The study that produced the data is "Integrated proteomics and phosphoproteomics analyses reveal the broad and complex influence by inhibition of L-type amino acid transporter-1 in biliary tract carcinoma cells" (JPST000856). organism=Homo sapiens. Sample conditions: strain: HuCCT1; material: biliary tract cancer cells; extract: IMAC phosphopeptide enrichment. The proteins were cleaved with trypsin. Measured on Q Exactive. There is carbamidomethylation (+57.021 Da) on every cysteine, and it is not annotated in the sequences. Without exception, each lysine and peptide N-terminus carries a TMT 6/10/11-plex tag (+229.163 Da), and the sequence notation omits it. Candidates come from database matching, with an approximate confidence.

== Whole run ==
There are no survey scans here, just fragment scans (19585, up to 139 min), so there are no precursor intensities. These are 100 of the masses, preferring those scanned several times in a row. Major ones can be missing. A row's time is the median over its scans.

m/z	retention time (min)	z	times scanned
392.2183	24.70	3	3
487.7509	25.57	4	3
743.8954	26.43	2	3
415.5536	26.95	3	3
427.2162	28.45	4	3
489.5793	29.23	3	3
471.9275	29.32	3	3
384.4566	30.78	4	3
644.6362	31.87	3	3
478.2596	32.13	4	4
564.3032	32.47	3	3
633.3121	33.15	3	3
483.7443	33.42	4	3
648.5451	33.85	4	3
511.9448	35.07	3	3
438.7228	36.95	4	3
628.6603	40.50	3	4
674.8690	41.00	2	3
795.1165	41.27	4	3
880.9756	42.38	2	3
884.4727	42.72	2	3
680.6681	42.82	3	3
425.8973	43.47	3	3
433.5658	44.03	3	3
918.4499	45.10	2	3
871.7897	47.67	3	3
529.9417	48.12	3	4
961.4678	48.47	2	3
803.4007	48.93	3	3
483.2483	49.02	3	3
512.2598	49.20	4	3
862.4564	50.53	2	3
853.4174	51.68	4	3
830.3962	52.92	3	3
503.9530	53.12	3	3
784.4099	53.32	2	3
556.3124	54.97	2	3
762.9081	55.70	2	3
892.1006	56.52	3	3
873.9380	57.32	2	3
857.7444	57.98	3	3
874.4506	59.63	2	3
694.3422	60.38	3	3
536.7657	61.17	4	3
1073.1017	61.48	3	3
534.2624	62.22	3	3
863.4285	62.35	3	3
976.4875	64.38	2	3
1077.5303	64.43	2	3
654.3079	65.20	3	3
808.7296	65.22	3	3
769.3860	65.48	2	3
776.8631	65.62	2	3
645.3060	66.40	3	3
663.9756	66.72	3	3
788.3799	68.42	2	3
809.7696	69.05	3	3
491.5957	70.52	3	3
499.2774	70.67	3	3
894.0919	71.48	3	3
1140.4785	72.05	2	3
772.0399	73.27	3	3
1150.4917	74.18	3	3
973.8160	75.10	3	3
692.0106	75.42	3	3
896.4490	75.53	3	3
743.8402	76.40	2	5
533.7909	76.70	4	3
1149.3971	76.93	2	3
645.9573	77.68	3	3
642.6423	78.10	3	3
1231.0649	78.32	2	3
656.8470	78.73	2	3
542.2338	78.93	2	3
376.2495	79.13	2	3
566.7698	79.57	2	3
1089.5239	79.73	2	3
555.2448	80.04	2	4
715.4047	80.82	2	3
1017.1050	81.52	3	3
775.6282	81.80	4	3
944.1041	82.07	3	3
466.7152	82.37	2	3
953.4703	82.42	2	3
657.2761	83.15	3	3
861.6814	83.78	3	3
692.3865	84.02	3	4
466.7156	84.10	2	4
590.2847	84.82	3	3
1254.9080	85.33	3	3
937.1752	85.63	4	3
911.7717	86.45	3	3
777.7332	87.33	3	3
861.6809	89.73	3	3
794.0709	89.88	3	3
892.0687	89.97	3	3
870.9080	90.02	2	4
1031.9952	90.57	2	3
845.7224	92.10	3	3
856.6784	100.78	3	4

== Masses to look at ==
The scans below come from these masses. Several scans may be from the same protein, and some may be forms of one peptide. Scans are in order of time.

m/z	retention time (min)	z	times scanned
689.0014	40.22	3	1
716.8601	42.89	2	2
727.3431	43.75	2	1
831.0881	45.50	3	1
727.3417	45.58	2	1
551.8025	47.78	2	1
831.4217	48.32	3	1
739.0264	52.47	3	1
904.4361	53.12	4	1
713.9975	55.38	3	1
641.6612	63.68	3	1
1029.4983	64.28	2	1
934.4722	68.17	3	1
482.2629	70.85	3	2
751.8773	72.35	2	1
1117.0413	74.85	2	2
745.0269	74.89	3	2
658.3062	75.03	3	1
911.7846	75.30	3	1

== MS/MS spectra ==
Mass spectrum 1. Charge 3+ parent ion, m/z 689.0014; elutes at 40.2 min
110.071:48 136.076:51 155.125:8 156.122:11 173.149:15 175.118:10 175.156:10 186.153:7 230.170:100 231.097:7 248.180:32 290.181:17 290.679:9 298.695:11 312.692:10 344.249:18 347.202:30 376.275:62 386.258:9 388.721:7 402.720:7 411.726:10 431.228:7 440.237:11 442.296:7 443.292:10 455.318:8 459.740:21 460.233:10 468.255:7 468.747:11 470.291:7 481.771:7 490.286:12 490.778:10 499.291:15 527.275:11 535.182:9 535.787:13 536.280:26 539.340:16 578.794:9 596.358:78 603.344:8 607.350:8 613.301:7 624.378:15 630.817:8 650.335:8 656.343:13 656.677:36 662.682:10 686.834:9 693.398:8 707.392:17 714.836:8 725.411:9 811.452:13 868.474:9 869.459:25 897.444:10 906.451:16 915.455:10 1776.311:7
Likeliest peptide: RTHS[Phospho]QGGYGSQGYK with an M+1 precursor
How sure: moderate
From: Phenylalanine--tRNA ligase alpha subunit (FARSA, Q9Y285), if the peptide is right
Ions assigned: 230.170 is cleaved tag, 596.358 is y3, 376.275 is y1, 136.076 is imm. Y, 110.071 is imm. H, 347.202 is b4-H3PO4++, 707.392 is y4-NH3, 539.340 is y2, 624.378 is b3, 811.452 is y5, 312.692 is b3++, 868.474 is y6, 607.350 is b3-NH3, 693.398 is b4-H3PO4, 468.255 is b7-H3PO4++, 470.291 is b2-NH3

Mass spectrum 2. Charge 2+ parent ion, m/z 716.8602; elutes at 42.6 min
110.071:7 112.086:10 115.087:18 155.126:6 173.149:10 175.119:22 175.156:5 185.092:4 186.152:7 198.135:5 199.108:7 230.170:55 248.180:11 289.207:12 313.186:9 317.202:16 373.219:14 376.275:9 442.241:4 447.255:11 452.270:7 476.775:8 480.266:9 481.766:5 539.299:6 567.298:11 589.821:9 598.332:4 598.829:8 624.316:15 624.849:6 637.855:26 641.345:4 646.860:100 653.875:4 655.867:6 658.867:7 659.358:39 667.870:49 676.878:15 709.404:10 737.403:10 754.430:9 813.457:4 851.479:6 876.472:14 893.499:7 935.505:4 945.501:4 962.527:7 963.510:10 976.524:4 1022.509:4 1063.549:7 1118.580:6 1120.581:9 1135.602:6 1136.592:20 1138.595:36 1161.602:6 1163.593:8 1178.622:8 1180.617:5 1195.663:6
Likeliest peptide: SYSGLRS[Phospho]PTR
How sure: very strong
From: Forkhead box protein M1 (FOXM1, Q08050)
Ions assigned: 230.170 is cleaved tag, 667.870 is prec-H3PO4++, 175.119 is y1, 317.202 is b1, 624.316 is b4, 876.472 is b6-NH3, 373.219 is y3, 289.207 is a1, 567.298 is b3, 447.255 is b6++, 709.404 is a5, 737.403 is b5, 112.086 is imm. R-NH3, 480.266 is b2, 452.270 is a2, 962.527 is b7-H3PO4, 893.499 is b6, 539.299 is a3, 481.766 is b7-H3PO4++, 442.241 is y4-H3PO4

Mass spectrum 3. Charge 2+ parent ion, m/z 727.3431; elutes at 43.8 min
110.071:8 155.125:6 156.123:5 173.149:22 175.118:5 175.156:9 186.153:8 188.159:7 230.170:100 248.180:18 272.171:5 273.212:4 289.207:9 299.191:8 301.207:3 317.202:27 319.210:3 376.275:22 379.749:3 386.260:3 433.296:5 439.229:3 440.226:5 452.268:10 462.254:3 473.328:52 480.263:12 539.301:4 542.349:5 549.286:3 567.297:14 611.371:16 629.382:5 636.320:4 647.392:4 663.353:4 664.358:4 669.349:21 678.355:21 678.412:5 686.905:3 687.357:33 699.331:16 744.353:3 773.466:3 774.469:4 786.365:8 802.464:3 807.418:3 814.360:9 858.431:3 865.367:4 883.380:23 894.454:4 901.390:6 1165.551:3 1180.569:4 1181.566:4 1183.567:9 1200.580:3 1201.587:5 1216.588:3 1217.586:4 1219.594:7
Likeliest peptide: SYSCSS[Phospho]PK
How sure: very strong
From: Rho guanine nucleotide exchange factor 28 (ARHGEF28, Q8N1W1)
Ions assigned: 230.170 is cleaved tag, 473.328 is y2, 317.202 is b1, 883.380 is b6-H3PO4, 376.275 is y1, 678.355 is prec-H3PO4++, 567.297 is b3, 480.263 is b2, 452.268 is a2, 289.207 is a1, 814.360 is b5, 786.365 is a5, 629.382 is y4-H3PO4, 542.349 is y3-H3PO4, 539.301 is a3, 549.286 is b3-H2O, 462.254 is b2-H2O

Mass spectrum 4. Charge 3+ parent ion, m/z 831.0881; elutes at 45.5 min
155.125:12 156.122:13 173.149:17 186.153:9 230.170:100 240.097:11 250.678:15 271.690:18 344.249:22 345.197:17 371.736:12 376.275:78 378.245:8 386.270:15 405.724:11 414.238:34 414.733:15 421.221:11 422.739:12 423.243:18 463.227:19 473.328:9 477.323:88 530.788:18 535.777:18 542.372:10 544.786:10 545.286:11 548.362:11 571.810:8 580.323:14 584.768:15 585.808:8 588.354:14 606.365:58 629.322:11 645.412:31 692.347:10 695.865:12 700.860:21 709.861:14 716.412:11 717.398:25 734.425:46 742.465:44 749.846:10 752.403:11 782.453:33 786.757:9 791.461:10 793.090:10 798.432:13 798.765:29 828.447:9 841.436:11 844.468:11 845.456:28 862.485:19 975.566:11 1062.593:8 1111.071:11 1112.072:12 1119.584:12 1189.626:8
Likeliest peptide: RRS[Phospho]TDSSSVSGSLQQETK
How sure: weak
Competing matches: RRSTDSSS[Phospho]VSGSLQQETK (very weak); RRSTDSS[Phospho]SVSGSLQQETK (very weak); RRST[Phospho]DSSSVSGSLQQETK (very weak)
The fragments leave the site open.
From: Caspase activity and apoptosis inhibitor 1 (CAAP1, Q9H8G2)
Ions assigned (best match): 230.170 is cleaved tag, 477.323 is y2, 376.275 is y1, 606.365 is y3, 734.425 is y4, 414.238 is b5-H3PO4++, 798.765 is prec-H3PO4+++ isotope, 845.456 is y5-NH3, 717.398 is y4-NH3, 862.485 is y5, 463.227 is b5++, 271.690 is b2++, 386.270 is b1, 584.768 is b8-H2O++, 709.861 is b12-H3PO4++, 588.354 is y3-H2O, 798.432 is prec-H3PO4+++, 422.739 is y5-H2O++, 545.286 is b8-H3PO4++ isotope, 975.566 is y6, 716.412 is y4-H2O, 844.468 is y5-H2O, 692.347 is b3-NH3, 544.786 is b8-H3PO4++, 749.846 is b12-H2O++, 542.372 is b2, 1189.626 is y9-NH3, 1062.593 is y7

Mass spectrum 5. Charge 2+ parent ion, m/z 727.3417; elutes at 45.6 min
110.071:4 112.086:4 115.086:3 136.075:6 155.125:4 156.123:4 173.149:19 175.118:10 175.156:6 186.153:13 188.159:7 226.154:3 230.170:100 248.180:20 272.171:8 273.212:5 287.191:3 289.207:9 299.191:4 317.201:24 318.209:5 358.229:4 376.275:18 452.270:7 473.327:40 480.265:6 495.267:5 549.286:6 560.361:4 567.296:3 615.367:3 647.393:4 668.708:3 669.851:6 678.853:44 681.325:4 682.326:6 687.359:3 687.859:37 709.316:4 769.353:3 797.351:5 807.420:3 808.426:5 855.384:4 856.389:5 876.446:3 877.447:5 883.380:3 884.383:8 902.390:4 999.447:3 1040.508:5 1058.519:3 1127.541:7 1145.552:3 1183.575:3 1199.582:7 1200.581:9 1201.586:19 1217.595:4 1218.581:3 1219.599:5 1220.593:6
The same precursor as scan 3, but 2 min later. A modification may sit on another residue here, which would move the fragments between the two sites. The peaks in common include that scan's b1, b2, y1 and y2.
Likeliest peptide: SYS[Phospho]CSSPK
How sure: strong
From: Rho guanine nucleotide exchange factor 28 (ARHGEF28, Q8N1W1)
Ions assigned: 230.170 is cleaved tag, 473.327 is y2, 317.201 is b1, 376.275 is y1, 289.207 is a1, 452.270 is a2, 136.075 is imm. Y, 549.286 is b3-H3PO4, 480.265 is b2, 560.361 is y3, 709.316 is b4-H3PO4, 647.393 is y4, 807.420 is y5, 883.380 is b6-H3PO4, 876.446 is y6-H3PO4

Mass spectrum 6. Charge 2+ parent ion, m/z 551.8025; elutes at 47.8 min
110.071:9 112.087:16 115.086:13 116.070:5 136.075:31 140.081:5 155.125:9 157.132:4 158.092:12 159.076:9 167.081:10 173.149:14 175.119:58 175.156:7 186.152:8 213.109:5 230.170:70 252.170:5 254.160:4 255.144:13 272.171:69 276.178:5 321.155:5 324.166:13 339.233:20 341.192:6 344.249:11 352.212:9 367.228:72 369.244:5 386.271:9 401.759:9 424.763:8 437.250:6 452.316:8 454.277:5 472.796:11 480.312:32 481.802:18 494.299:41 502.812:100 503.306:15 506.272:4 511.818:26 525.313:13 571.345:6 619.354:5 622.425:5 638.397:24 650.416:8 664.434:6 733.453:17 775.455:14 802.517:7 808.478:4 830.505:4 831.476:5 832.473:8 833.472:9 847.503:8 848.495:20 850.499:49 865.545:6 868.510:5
Likeliest peptide: HIALS[Phospho]PR
How sure: strong
Competing matches: HLALS[Phospho]PR (very weak)
These differ only by I and L, which have the same mass.
From: DNA-directed RNA polymerase I subunit RPA43 (POLR1F, Q3B726) (or a close relative)
Ions assigned (best match): 502.812 is prec-H3PO4++, 367.228 is b1, 230.170 is cleaved tag, 272.171 is y2, 175.119 is y1, 480.312 is b2, 638.397 is y6-H3PO4, 339.233 is a1, 733.453 is b5-H3PO4, 112.087 is imm. R-NH3, 525.313 is y5-H3PO4, 255.144 is y2-NH3, 158.092 is y1-NH3, 110.071 is imm. H, 452.316 is a2, 664.434 is b4, 341.192 is y3-H3PO4, 454.277 is y4-H3PO4, 830.505 is b6-H3PO4, 254.160 is y2-H2O

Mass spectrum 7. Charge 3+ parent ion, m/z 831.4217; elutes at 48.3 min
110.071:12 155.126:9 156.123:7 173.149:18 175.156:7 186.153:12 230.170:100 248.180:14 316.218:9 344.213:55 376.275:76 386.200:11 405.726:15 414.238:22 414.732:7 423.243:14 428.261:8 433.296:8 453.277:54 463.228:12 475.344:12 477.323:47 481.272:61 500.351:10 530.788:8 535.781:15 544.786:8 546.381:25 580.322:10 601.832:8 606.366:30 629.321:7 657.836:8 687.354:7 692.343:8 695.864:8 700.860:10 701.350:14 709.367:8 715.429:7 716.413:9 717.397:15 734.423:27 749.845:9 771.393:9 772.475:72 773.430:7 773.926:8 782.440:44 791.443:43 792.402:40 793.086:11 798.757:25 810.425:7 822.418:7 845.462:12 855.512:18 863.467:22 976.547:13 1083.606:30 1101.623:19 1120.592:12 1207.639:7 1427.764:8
Likeliest peptide: RRSTDSSS[Phospho]VSGSLQ[Deamidated]QETK
How sure: moderate
Competing matches: RRS[Phospho]TDSSSVSGSLQQETK with an M+1 precursor (very weak)
From: Caspase activity and apoptosis inhibitor 1 (CAAP1, Q9H8G2)
Ions assigned (best match): 230.170 is cleaved tag, 376.275 is y1, 477.323 is y2, 606.366 is y3, 734.423 is y4, 798.757 is prec-H3PO4+++, 863.467 is y5, 414.238 is b5-H2O++, 717.397 is y4-NH3, 423.243 is b5++, 976.547 is y6, 716.413 is y4-H2O, 749.845 is b12-H2O++, 544.786 is b8-H3PO4++, 1207.639 is y9, 414.732 is b5-NH3++

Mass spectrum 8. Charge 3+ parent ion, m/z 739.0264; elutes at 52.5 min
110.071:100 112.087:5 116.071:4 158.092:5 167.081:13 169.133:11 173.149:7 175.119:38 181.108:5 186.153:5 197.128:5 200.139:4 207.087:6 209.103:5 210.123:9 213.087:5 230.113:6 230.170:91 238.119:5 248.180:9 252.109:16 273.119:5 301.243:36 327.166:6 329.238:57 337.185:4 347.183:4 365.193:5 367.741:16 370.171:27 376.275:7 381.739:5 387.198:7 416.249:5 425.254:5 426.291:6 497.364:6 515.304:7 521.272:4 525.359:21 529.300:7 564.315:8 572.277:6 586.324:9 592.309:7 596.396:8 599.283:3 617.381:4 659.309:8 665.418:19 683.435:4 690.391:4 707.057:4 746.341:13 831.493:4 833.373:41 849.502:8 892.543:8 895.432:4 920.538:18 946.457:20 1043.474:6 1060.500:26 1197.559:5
Likeliest peptide: VPVAS[Phospho]PSAHNISSSGGAPDR
How sure: strong
Competing matches: VPVASPS[Phospho]AHNISSSGGAPDR (very weak)
The fragments leave the site open.
From: Serine/threonine-protein kinase MARK2 (MARK2, Q7KZI7)
Ions assigned (best match): 110.071 is imm. H, 230.170 is cleaved tag, 329.238 is b1, 833.373 is y9, 175.119 is y1, 301.243 is a1, 370.171 is y3-NH3, 1060.500 is y11, 525.359 is b3, 946.457 is y10, 665.418 is b5-H3PO4, 920.538 is b8-H3PO4, 252.109 is internal HN, 746.341 is y8, 169.133 is internal PV-CO, 586.324 is b10-H3PO4++, 659.309 is y7, 596.396 is b4, 849.502 is b7-H3PO4, 387.198 is y3, 529.300 is b9-H3PO4++, 572.277 is y6, 497.364 is a3, 426.291 is b2, 1043.474 is y11-NH3, 213.087 is internal PD, 273.119 is y2-NH3, 197.128 is internal PV, 158.092 is y1-NH3, 209.103 is internal AH, 365.193 is internal HNI, 1197.559 is y12, 181.108 is internal AH-CO, 112.087 is imm. R-NH3, 599.283 is y12++

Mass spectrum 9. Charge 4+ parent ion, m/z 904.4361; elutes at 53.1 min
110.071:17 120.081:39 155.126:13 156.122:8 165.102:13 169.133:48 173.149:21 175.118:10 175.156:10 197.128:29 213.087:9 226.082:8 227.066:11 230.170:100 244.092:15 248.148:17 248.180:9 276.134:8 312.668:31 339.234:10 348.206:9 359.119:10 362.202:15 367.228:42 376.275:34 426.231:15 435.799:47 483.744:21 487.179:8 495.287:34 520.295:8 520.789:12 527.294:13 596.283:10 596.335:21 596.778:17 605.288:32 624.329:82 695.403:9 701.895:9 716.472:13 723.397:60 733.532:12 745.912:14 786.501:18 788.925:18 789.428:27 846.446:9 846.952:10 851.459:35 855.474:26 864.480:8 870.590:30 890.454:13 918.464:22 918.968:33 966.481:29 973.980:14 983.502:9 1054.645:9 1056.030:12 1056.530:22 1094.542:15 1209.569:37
Likeliest peptide: HQEVQDQDPVFQGSDSSGYQS[Phospho]DHKK with an M+1 precursor
How sure: strong
From: DNA-directed RNA polymerase I subunit RPA43 (POLR1F, Q3B726)
Ions assigned: 230.170 is cleaved tag, 624.329 is b3, 723.397 is b4, 169.133 is internal PV-CO, 435.799 is y3++, 367.228 is b1, 120.081 is imm. F, 1209.569 is b8, 851.459 is b5, 376.275 is y1, 495.287 is b2, 918.968 is y13-H3PO4++ isotope, 605.288 is b8++, 312.668 is b3++, 870.590 is y3, 966.481 is b6, 197.128 is internal PV, 789.428 is y10-H3PO4++ isotope, 1056.530 is y15-H3PO4++ isotope, 918.464 is y13-H3PO4++, 596.335 is a3, 483.744 is b6++, 788.925 is y10-H3PO4++, 596.778 is b8-NH3++, 248.148 is b2++, 110.071 is imm. H, 362.202 is b4++, 426.231 is b5++, 244.092 is internal QD, 1094.542 is b7, 1056.030 is y15-H3PO4++, 733.532 is y2, 339.234 is a1, 359.119 is internal DQD, 846.952 is y11-H3PO4++ isotope, 596.283 is b8-H2O++, 695.403 is a4, 1054.645 is y5-H3PO4, 701.895 is y8-H3PO4++, 213.087 is internal DP, 846.446 is y11-H3PO4++, 487.179 is internal QDQD, 276.134 is internal FQ

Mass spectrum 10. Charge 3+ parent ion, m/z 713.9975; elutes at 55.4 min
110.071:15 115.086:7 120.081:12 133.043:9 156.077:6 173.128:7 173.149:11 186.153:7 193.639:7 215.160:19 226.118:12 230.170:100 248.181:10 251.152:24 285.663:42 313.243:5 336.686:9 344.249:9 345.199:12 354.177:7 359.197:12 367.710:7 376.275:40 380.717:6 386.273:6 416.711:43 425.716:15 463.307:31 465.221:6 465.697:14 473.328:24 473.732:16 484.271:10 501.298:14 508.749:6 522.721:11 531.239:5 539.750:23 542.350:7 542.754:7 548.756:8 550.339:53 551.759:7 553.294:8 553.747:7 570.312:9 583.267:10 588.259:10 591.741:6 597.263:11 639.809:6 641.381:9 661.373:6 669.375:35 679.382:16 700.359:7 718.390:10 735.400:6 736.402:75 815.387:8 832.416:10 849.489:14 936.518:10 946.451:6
Likeliest peptide: RDS[Phospho]FDNCSLGESSK
How sure: very strong
From: Telomere-associated protein RIF1 (RIF1, Q5UIP0)
Ions assigned: 230.170 is cleaved tag, 736.402 is y5, 550.339 is y3, 416.711 is b5-H3PO4++, 285.663 is b3-H3PO4++, 376.275 is y1, 463.307 is y2, 251.152 is b2++, 473.732 is b6-H3PO4++, 679.382 is y4, 465.697 is b5++, 501.298 is b2, 849.489 is y6, 359.197 is b4-H3PO4++, 120.081 is imm. F, 522.721 is b6++, 597.263 is b8-H3PO4++, 718.390 is y5-H2O, 936.518 is y7, 832.416 is b5-H3PO4, 484.271 is b2-NH3, 133.043 is imm. C(cam), 553.747 is b7-H3PO4++, 193.639 is b1++, 661.373 is y4-H2O, 386.273 is b1, 946.451 is b6-H3PO4

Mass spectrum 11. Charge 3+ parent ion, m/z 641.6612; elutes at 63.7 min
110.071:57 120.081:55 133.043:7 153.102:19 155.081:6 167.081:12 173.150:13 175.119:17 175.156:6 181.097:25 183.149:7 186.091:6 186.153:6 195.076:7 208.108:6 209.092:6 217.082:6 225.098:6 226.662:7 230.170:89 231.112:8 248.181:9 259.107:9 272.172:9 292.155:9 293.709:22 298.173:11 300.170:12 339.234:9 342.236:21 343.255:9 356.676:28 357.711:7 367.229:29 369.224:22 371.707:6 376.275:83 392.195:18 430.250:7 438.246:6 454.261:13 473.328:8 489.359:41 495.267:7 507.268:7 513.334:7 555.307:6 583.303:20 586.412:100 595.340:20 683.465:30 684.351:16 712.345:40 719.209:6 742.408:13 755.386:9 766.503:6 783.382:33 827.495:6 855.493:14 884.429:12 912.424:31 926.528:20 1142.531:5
Likeliest peptide: HSEEAEFT[Phospho]PPLK
How sure: very strong
From: DNA-directed RNA polymerase I subunit RPA43 (POLR1F, Q3B726)
Ions assigned: 586.412 is y3, 230.170 is cleaved tag, 376.275 is y1, 110.071 is imm. H, 120.081 is imm. F, 489.359 is y2, 712.345 is b4, 783.382 is b5, 912.424 is b6, 683.465 is y4, 367.229 is b1, 356.676 is b4++, 293.709 is y3++, 342.236 is y4++, 583.303 is b3, 392.195 is b5++, 684.351 is a4, 454.261 is b2, 884.429 is a6, 755.386 is a5, 339.234 is a1, 292.155 is b3++, 555.307 is a3, 217.082 is internal SE, 766.503 is y5-H3PO4, 1142.531 is b8-H3PO4

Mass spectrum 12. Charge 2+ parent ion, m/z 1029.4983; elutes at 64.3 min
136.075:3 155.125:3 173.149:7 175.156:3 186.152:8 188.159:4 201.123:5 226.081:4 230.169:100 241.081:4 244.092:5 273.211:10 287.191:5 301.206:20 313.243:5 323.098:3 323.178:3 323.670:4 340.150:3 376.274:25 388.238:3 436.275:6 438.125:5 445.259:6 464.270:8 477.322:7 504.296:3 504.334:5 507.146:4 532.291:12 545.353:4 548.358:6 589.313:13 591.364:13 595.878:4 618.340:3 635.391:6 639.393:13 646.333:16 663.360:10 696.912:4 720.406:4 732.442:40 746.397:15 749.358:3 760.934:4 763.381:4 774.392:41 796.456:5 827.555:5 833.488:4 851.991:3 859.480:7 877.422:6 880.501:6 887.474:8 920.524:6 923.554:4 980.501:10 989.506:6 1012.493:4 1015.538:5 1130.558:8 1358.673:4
Likeliest peptide: AYST[Phospho]ENYSLESQK
How sure: weak
Competing matches: AYS[Phospho]TENYSLESQK (weak)
The fragments leave the site open.
From: FYVE, RhoGEF and PH domain-containing protein 6 (FGD6, Q6ZV73)
Ions assigned (best match): 230.169 is cleaved tag, 376.274 is y1, 301.206 is b1, 591.364 is y3, 273.211 is a1, 980.501 is prec-H3PO4++, 464.270 is b2, 877.422 is b6-H3PO4, 920.524 is y6, 436.275 is a2, 504.334 is y2, 720.406 is y4, 833.488 is y5, 763.381 is b5-H3PO4, 136.075 is imm. Y

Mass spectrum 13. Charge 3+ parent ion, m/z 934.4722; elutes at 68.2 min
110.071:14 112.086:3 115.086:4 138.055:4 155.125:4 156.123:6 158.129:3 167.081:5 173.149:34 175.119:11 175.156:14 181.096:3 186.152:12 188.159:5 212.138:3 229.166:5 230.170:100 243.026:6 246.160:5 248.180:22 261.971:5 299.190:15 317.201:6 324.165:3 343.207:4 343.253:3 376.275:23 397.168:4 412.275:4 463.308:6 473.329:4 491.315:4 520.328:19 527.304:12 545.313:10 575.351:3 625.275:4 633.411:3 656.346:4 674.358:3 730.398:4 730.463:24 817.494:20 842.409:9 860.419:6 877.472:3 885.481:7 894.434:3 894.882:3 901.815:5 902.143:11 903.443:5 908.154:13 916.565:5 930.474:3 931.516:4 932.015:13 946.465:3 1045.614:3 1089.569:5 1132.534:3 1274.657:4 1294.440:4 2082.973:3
Likeliest peptide: S[Phospho]LDEADSENKEEVSPLGSK
How sure: moderate
Competing matches: SLDEADS[Phospho]ENKEEVSPLGSK (very weak)
The fragments leave the site open.
From: FYVE, RhoGEF and PH domain-containing protein 6 (FGD6, Q6ZV73)
Ions assigned (best match): 230.170 is cleaved tag, 730.463 is y5, 376.275 is y1, 817.494 is y6, 520.328 is y3, 527.304 is b3-H3PO4, 902.143 is prec-H3PO4+++ isotope, 842.409 is b6-H3PO4, 463.308 is y2, 916.565 is y7, 901.815 is prec-H3PO4+++, 931.516 is y13++, 412.275 is b2-H3PO4, 397.168 is b1, 656.346 is b4-H3PO4, 625.275 is b3, 894.434 is b12-H3PO4++, 1132.534 is b16-H2O++, 633.411 is y4, 1045.614 is y8

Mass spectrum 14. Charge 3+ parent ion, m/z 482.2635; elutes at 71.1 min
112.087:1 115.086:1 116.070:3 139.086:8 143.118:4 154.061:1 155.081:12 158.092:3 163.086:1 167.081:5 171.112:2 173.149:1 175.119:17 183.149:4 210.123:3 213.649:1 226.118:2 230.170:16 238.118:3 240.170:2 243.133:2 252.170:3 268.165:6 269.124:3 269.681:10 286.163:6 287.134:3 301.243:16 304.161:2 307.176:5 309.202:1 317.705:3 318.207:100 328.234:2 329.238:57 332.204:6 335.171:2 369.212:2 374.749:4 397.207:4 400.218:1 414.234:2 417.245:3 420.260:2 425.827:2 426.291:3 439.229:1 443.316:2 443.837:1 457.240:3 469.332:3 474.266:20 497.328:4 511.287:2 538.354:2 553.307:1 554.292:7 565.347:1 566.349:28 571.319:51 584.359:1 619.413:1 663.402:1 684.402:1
Likeliest peptide: VPAS[Phospho]PLPGLER
How sure: very strong
From: Serine/threonine-protein kinase MARK2 (MARK2, Q7KZI7)
Ions assigned: 329.238 is b1, 571.319 is y5, 566.349 is b4-H3PO4, 474.266 is y4, 175.119 is y1, 230.170 is cleaved tag, 301.243 is a1, 155.081 is internal PG, 554.292 is y5-NH3, 286.163 is y5++, 268.165 is internal LPG, 397.207 is internal PGLE, 497.328 is b3, 143.118 is internal GL-CO, 287.134 is y2-NH3, 417.245 is y3, 158.092 is y1-NH3, 469.332 is a3, 426.291 is b2, 457.240 is y4-NH3, 171.112 is internal GL, 304.161 is y2, 243.133 is internal LE, 112.087 is imm. R-NH3, 684.402 is y6, 663.402 is b5-H3PO4, 553.307 is y5-H2O, 400.218 is y3-NH3

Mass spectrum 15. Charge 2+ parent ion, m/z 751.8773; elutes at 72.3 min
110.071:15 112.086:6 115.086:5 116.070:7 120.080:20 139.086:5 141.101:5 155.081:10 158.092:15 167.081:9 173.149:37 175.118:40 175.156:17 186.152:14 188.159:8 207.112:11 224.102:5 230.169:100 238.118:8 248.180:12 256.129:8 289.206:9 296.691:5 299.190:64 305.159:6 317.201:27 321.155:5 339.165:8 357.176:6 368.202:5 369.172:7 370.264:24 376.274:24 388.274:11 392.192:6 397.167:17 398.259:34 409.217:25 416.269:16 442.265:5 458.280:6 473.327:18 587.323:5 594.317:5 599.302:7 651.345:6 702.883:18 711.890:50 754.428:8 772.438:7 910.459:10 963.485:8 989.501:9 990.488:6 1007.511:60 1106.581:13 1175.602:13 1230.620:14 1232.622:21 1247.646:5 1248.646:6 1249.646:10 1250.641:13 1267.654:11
Likeliest peptide: S[Phospho]VPGTTLESFR
How sure: very strong
From: Rho guanine nucleotide exchange factor 28 (ARHGEF28, Q8N1W1)
Ions assigned: 230.169 is cleaved tag, 1007.511 is y9, 175.118 is y1, 398.259 is b2-H3PO4, 409.217 is y3, 120.080 is imm. F, 702.883 is prec-H3PO4++, 397.167 is b1, 158.092 is y1-NH3, 1106.581 is y10, 910.459 is y8, 989.501 is y9-H2O, 754.428 is b6-H3PO4, 238.118 is internal PGT-H2O, 256.129 is internal PGT, 369.172 is a1, 599.302 is internal PGTTLE, 990.488 is y9-NH3, 357.176 is internal PGTT, 305.159 is y2-NH3, 651.345 is y5, 112.086 is imm. R-NH3, 392.192 is y3-NH3

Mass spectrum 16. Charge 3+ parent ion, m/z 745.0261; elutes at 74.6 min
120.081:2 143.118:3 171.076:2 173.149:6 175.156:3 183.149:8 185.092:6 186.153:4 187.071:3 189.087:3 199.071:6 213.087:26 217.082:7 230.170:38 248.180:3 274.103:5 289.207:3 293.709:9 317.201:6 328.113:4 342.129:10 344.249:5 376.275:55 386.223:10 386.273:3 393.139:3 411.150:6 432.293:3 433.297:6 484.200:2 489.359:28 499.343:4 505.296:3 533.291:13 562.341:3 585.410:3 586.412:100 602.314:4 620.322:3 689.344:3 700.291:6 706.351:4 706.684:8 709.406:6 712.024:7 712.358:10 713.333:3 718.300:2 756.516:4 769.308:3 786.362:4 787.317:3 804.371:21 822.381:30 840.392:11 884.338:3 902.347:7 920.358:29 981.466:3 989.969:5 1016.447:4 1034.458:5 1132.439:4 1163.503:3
Likeliest peptide: SS[Phospho]FSSDPDESEGIPLK
How sure: very strong
From: Isoform Short of Proliferation marker protein Ki-67 (MKI67, P46013-2)
Ions assigned: 586.412 is y3, 376.275 is y1, 230.170 is cleaved tag, 822.381 is b6-H3PO4, 920.358 is b6, 489.359 is y2, 213.087 is internal DP, 533.291 is b3-H3PO4, 342.129 is internal PDE, 386.223 is b2-H3PO4, 293.709 is y3++, 217.082 is internal ES, 902.347 is b6-H2O, 317.201 is b1, 700.291 is b4-H2O, 185.092 is internal DP-CO, 199.071 is internal ES-H2O, 274.103 is internal SEG, 1034.458 is b8-H3PO4, 756.516 is y5, 328.113 is internal DPD, 1132.439 is b8, 189.087 is internal ES-CO, 787.317 is b5-H2O, 620.322 is b4-H3PO4, 187.071 is internal EG, 1163.503 is b9-H3PO4, 289.207 is a1, 484.200 is b2, 120.081 is imm. F, 718.300 is b4

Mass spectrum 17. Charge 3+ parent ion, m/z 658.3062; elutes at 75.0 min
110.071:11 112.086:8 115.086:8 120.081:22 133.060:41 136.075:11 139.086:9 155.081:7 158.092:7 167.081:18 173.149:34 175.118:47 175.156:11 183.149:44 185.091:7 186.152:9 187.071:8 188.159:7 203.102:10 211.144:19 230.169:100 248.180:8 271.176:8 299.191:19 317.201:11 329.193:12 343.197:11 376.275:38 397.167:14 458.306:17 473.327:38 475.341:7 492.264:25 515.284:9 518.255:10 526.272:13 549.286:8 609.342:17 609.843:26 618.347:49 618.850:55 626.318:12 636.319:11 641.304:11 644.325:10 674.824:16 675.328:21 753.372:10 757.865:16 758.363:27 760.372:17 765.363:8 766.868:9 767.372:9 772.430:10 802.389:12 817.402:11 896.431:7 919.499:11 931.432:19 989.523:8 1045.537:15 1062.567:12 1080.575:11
Likeliest peptide: FDGSENRPFS[Phospho]PSPLN
How sure: moderate
Competing matches: FDGSENRPFSPS[Phospho]PLN (very weak)
The fragments leave the site open.
From: Telomere-associated protein RIF1 (RIF1, Q5UIP0)
Ions assigned (best match): 230.169 is cleaved tag, 133.060 is y1, 492.264 is b2, 120.081 is imm. F, 675.328 is b10-H3PO4++ isotope, 674.824 is b10-H3PO4++, 636.319 is b4, 343.197 is y3, 518.255 is b7++, 767.372 is b12-H3PO4++ isotope, 766.868 is b12-H3PO4++, 549.286 is b3, 112.086 is imm. R-NH3, 765.363 is b5

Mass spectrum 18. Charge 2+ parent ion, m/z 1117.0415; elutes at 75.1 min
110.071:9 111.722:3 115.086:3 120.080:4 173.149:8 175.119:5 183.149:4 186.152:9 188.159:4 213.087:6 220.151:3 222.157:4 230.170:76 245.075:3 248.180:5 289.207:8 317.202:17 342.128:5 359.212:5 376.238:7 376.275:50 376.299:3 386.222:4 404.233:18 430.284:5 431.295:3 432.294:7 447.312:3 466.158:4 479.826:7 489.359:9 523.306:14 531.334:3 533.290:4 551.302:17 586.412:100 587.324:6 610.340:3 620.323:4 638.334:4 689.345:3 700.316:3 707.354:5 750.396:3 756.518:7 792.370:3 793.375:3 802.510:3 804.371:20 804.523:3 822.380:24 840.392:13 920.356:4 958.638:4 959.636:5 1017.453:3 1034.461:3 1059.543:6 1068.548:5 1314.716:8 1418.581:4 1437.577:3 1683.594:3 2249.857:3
The same neutral mass as scan 16, at another charge and at about the same time. A modification may sit on another residue here, which would move the fragments between the two sites. Shared peaks include scan 16's b1, b6, y1, y2, y3 and y5.
Likeliest peptide: SSFSS[Phospho]DPDESEGIPLK
How sure: moderate
Competing matches: SSFSSDPDES[Phospho]EGIPLK (very weak)
The fragments leave the site open.
From: Isoform Short of Proliferation marker protein Ki-67 (MKI67, P46013-2)
Ions assigned (best match): 586.412 is y3, 230.170 is cleaved tag, 376.275 is y1, 822.380 is b6-H3PO4, 404.233 is b2, 551.302 is b3, 317.202 is b1, 523.306 is a3, 489.359 is y2, 289.207 is a1, 376.238 is a2, 756.518 is y5, 213.087 is internal DP, 707.354 is b5-H3PO4, 342.128 is internal PDE, 920.356 is b6, 533.290 is b3-H2O, 120.080 is imm. F, 620.323 is b4-H2O, 386.222 is b2-H2O, 638.334 is b4, 245.075 is internal DE, 610.340 is a4, 1034.461 is b8-H3PO4

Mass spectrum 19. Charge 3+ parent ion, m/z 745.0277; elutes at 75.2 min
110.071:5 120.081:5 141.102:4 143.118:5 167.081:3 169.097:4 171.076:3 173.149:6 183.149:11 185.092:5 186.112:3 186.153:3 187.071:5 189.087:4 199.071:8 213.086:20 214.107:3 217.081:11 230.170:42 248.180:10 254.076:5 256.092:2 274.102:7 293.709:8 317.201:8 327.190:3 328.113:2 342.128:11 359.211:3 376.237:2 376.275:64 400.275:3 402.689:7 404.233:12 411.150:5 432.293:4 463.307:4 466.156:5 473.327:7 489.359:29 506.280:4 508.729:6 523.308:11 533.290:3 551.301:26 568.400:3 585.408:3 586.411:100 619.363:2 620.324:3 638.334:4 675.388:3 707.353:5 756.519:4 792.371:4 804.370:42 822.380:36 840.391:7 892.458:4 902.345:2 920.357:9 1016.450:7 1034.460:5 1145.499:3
Same precursor as scan 16. A modification may sit on another residue here, which would move the fragments between the two sites. Shared peaks include scan 16's b1, b6, y1, y2, y3, y3++ and y5.
Likeliest peptide: SSFSS[Phospho]DPDESEGIPLK
How sure: strong
Competing matches: SSFS[Phospho]SDPDESEGIPLK (very weak)
The fragments leave the site open.
From: Isoform Short of Proliferation marker protein Ki-67 (MKI67, P46013-2)
Ions assigned (best match): 586.411 is y3, 376.275 is y1, 230.170 is cleaved tag, 822.380 is b6-H3PO4, 489.359 is y2, 551.301 is b3, 213.086 is internal DP, 404.233 is b2, 523.308 is a3, 217.081 is internal ES, 342.128 is internal PDE, 920.357 is b6, 293.709 is y3++, 317.201 is b1, 199.071 is internal ES-H2O, 274.102 is internal SEG, 707.353 is b5-H3PO4, 120.081 is imm. F, 185.092 is internal DP-CO, 1034.460 is b8-H3PO4, 187.071 is internal EG, 638.334 is b4, 189.087 is internal ES-CO, 756.519 is y5, 533.290 is b3-H2O, 568.400 is y3-H2O, 620.324 is b4-H2O, 256.092 is internal SEG-H2O, 376.237 is a2, 328.113 is internal DPD, 902.345 is b6-H2O

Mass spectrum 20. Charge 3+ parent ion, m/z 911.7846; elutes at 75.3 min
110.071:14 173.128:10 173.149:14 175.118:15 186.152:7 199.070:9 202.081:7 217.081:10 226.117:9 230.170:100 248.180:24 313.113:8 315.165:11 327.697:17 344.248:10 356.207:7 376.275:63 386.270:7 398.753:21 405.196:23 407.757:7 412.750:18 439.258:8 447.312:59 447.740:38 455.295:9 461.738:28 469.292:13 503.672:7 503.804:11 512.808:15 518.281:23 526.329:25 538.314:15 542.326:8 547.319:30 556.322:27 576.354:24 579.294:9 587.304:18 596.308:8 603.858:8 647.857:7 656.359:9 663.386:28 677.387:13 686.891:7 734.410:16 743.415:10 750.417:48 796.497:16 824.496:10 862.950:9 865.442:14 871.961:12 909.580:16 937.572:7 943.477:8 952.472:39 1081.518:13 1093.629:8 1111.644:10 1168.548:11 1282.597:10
Likeliest peptide: RAS[Phospho]QGLLSSIENSESDSSEAK
How sure: very strong
From: Telomere-associated protein RIF1 (RIF1, Q5UIP0)
Ions assigned: 230.170 is cleaved tag, 376.275 is y1, 447.312 is y2, 750.417 is y5, 952.472 is y7, 663.386 is y4, 461.738 is b6++, 556.322 is b9-H3PO4++, 526.329 is b3-H3PO4, 576.354 is y3, 518.281 is b7++, 405.196 is b5++, 412.750 is b6-H3PO4++, 327.697 is b4-H3PO4++, 734.410 is b12-H3PO4++, 512.808 is b8-H3PO4++, 865.442 is y6, 1081.518 is y8, 469.292 is b7-H3PO4++, 677.387 is b11-H3PO4++, 1168.548 is y9, 1111.644 is b9-H3PO4, 217.081 is internal SE, 824.496 is b6-H3PO4, 1282.597 is y10, 199.070 is internal SE-H2O, 943.477 is b16-H3PO4++, 596.308 is a3, 356.207 is b5-H3PO4++, 202.081 is internal NS, 937.572 is b7-H3PO4, 386.270 is b1

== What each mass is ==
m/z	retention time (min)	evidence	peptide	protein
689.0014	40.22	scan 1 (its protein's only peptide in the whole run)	RTHS[Phospho]QGGYGSQGYK with an M+1 precursor (uncertain)	FARSA, if the peptide is right (rests on one peptide)
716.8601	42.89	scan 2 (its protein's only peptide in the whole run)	SYSGLRS[Phospho]PTR	FOXM1 (rests on one peptide)
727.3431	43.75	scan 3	SYSCSS[Phospho]PK	ARHGEF28
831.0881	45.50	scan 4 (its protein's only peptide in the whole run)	RRS[Phospho]TDSSSVSGSLQQETK (site uncertain)	CAAP1 (rests on one peptide)
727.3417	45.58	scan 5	SYS[Phospho]CSSPK	ARHGEF28
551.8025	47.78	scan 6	HIALS[Phospho]PR	POLR1F (or a close relative)
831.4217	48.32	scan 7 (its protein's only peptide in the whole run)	RRSTDSSS[Phospho]VSGSLQ[Deamidated]QETK (modification uncertain)	CAAP1 (rests on one peptide)
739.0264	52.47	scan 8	VPVAS[Phospho]PSAHNISSSGGAPDR (site uncertain)	MARK2
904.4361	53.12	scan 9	HQEVQDQDPVFQGSDSSGYQS[Phospho]DHKK with an M+1 precursor	POLR1F
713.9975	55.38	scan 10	RDS[Phospho]FDNCSLGESSK	RIF1
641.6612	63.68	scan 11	HSEEAEFT[Phospho]PPLK	POLR1F
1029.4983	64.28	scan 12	AYST[Phospho]ENYSLESQK (site uncertain)	FGD6
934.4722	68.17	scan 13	S[Phospho]LDEADSENKEEVSPLGSK (site uncertain)	FGD6
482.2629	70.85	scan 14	VPAS[Phospho]PLPGLER	MARK2
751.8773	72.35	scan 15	S[Phospho]VPGTTLESFR	ARHGEF28
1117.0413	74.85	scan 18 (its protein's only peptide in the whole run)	SSFSS[Phospho]DPDESEGIPLK (site uncertain)	MKI67 (rests on one peptide)
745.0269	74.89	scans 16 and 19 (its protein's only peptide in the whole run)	SS[Phospho]FSSDPDESEGIPLK	MKI67 (rests on one peptide)
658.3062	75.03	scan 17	FDGSENRPFS[Phospho]PSPLN (site uncertain)	RIF1
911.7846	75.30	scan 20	RAS[Phospho]QGLLSSIENSESDSSEAK	RIF1

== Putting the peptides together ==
- Scans 3, 5 and 15: 2 peptides of Rho guanine nucleotide exchange factor 28 (ARHGEF28, Q8N1W1). These scans cover residues 556-563 and 758-768 of its 1705 residues.
- Scans 6, 9 and 11: 3 peptides of DNA-directed RNA polymerase I subunit RPA43 (POLR1F, Q3B726). These scans cover residues 56-62, 284-308 and 315-326 of its 338 residues. 1 of the peptides could also come from a close relative.
- Scans 8 and 14: 2 peptides of Serine/threonine-protein kinase MARK2 (MARK2, Q7KZI7). These scans cover residues 453-463 and 565-584 of its 788 residues.
- Scans 10, 17 and 20: 3 peptides of Telomere-associated protein RIF1 (RIF1, Q5UIP0). These scans cover residues 1227-1241, 1540-1560 and 1686-1699 of its 2472 residues.
- Scans 12 and 13: 2 peptides of FYVE, RhoGEF and PH domain-containing protein 6 (FGD6, Q6ZV73). These scans cover residues 690-702 and 1197-1215 of its 1430 residues.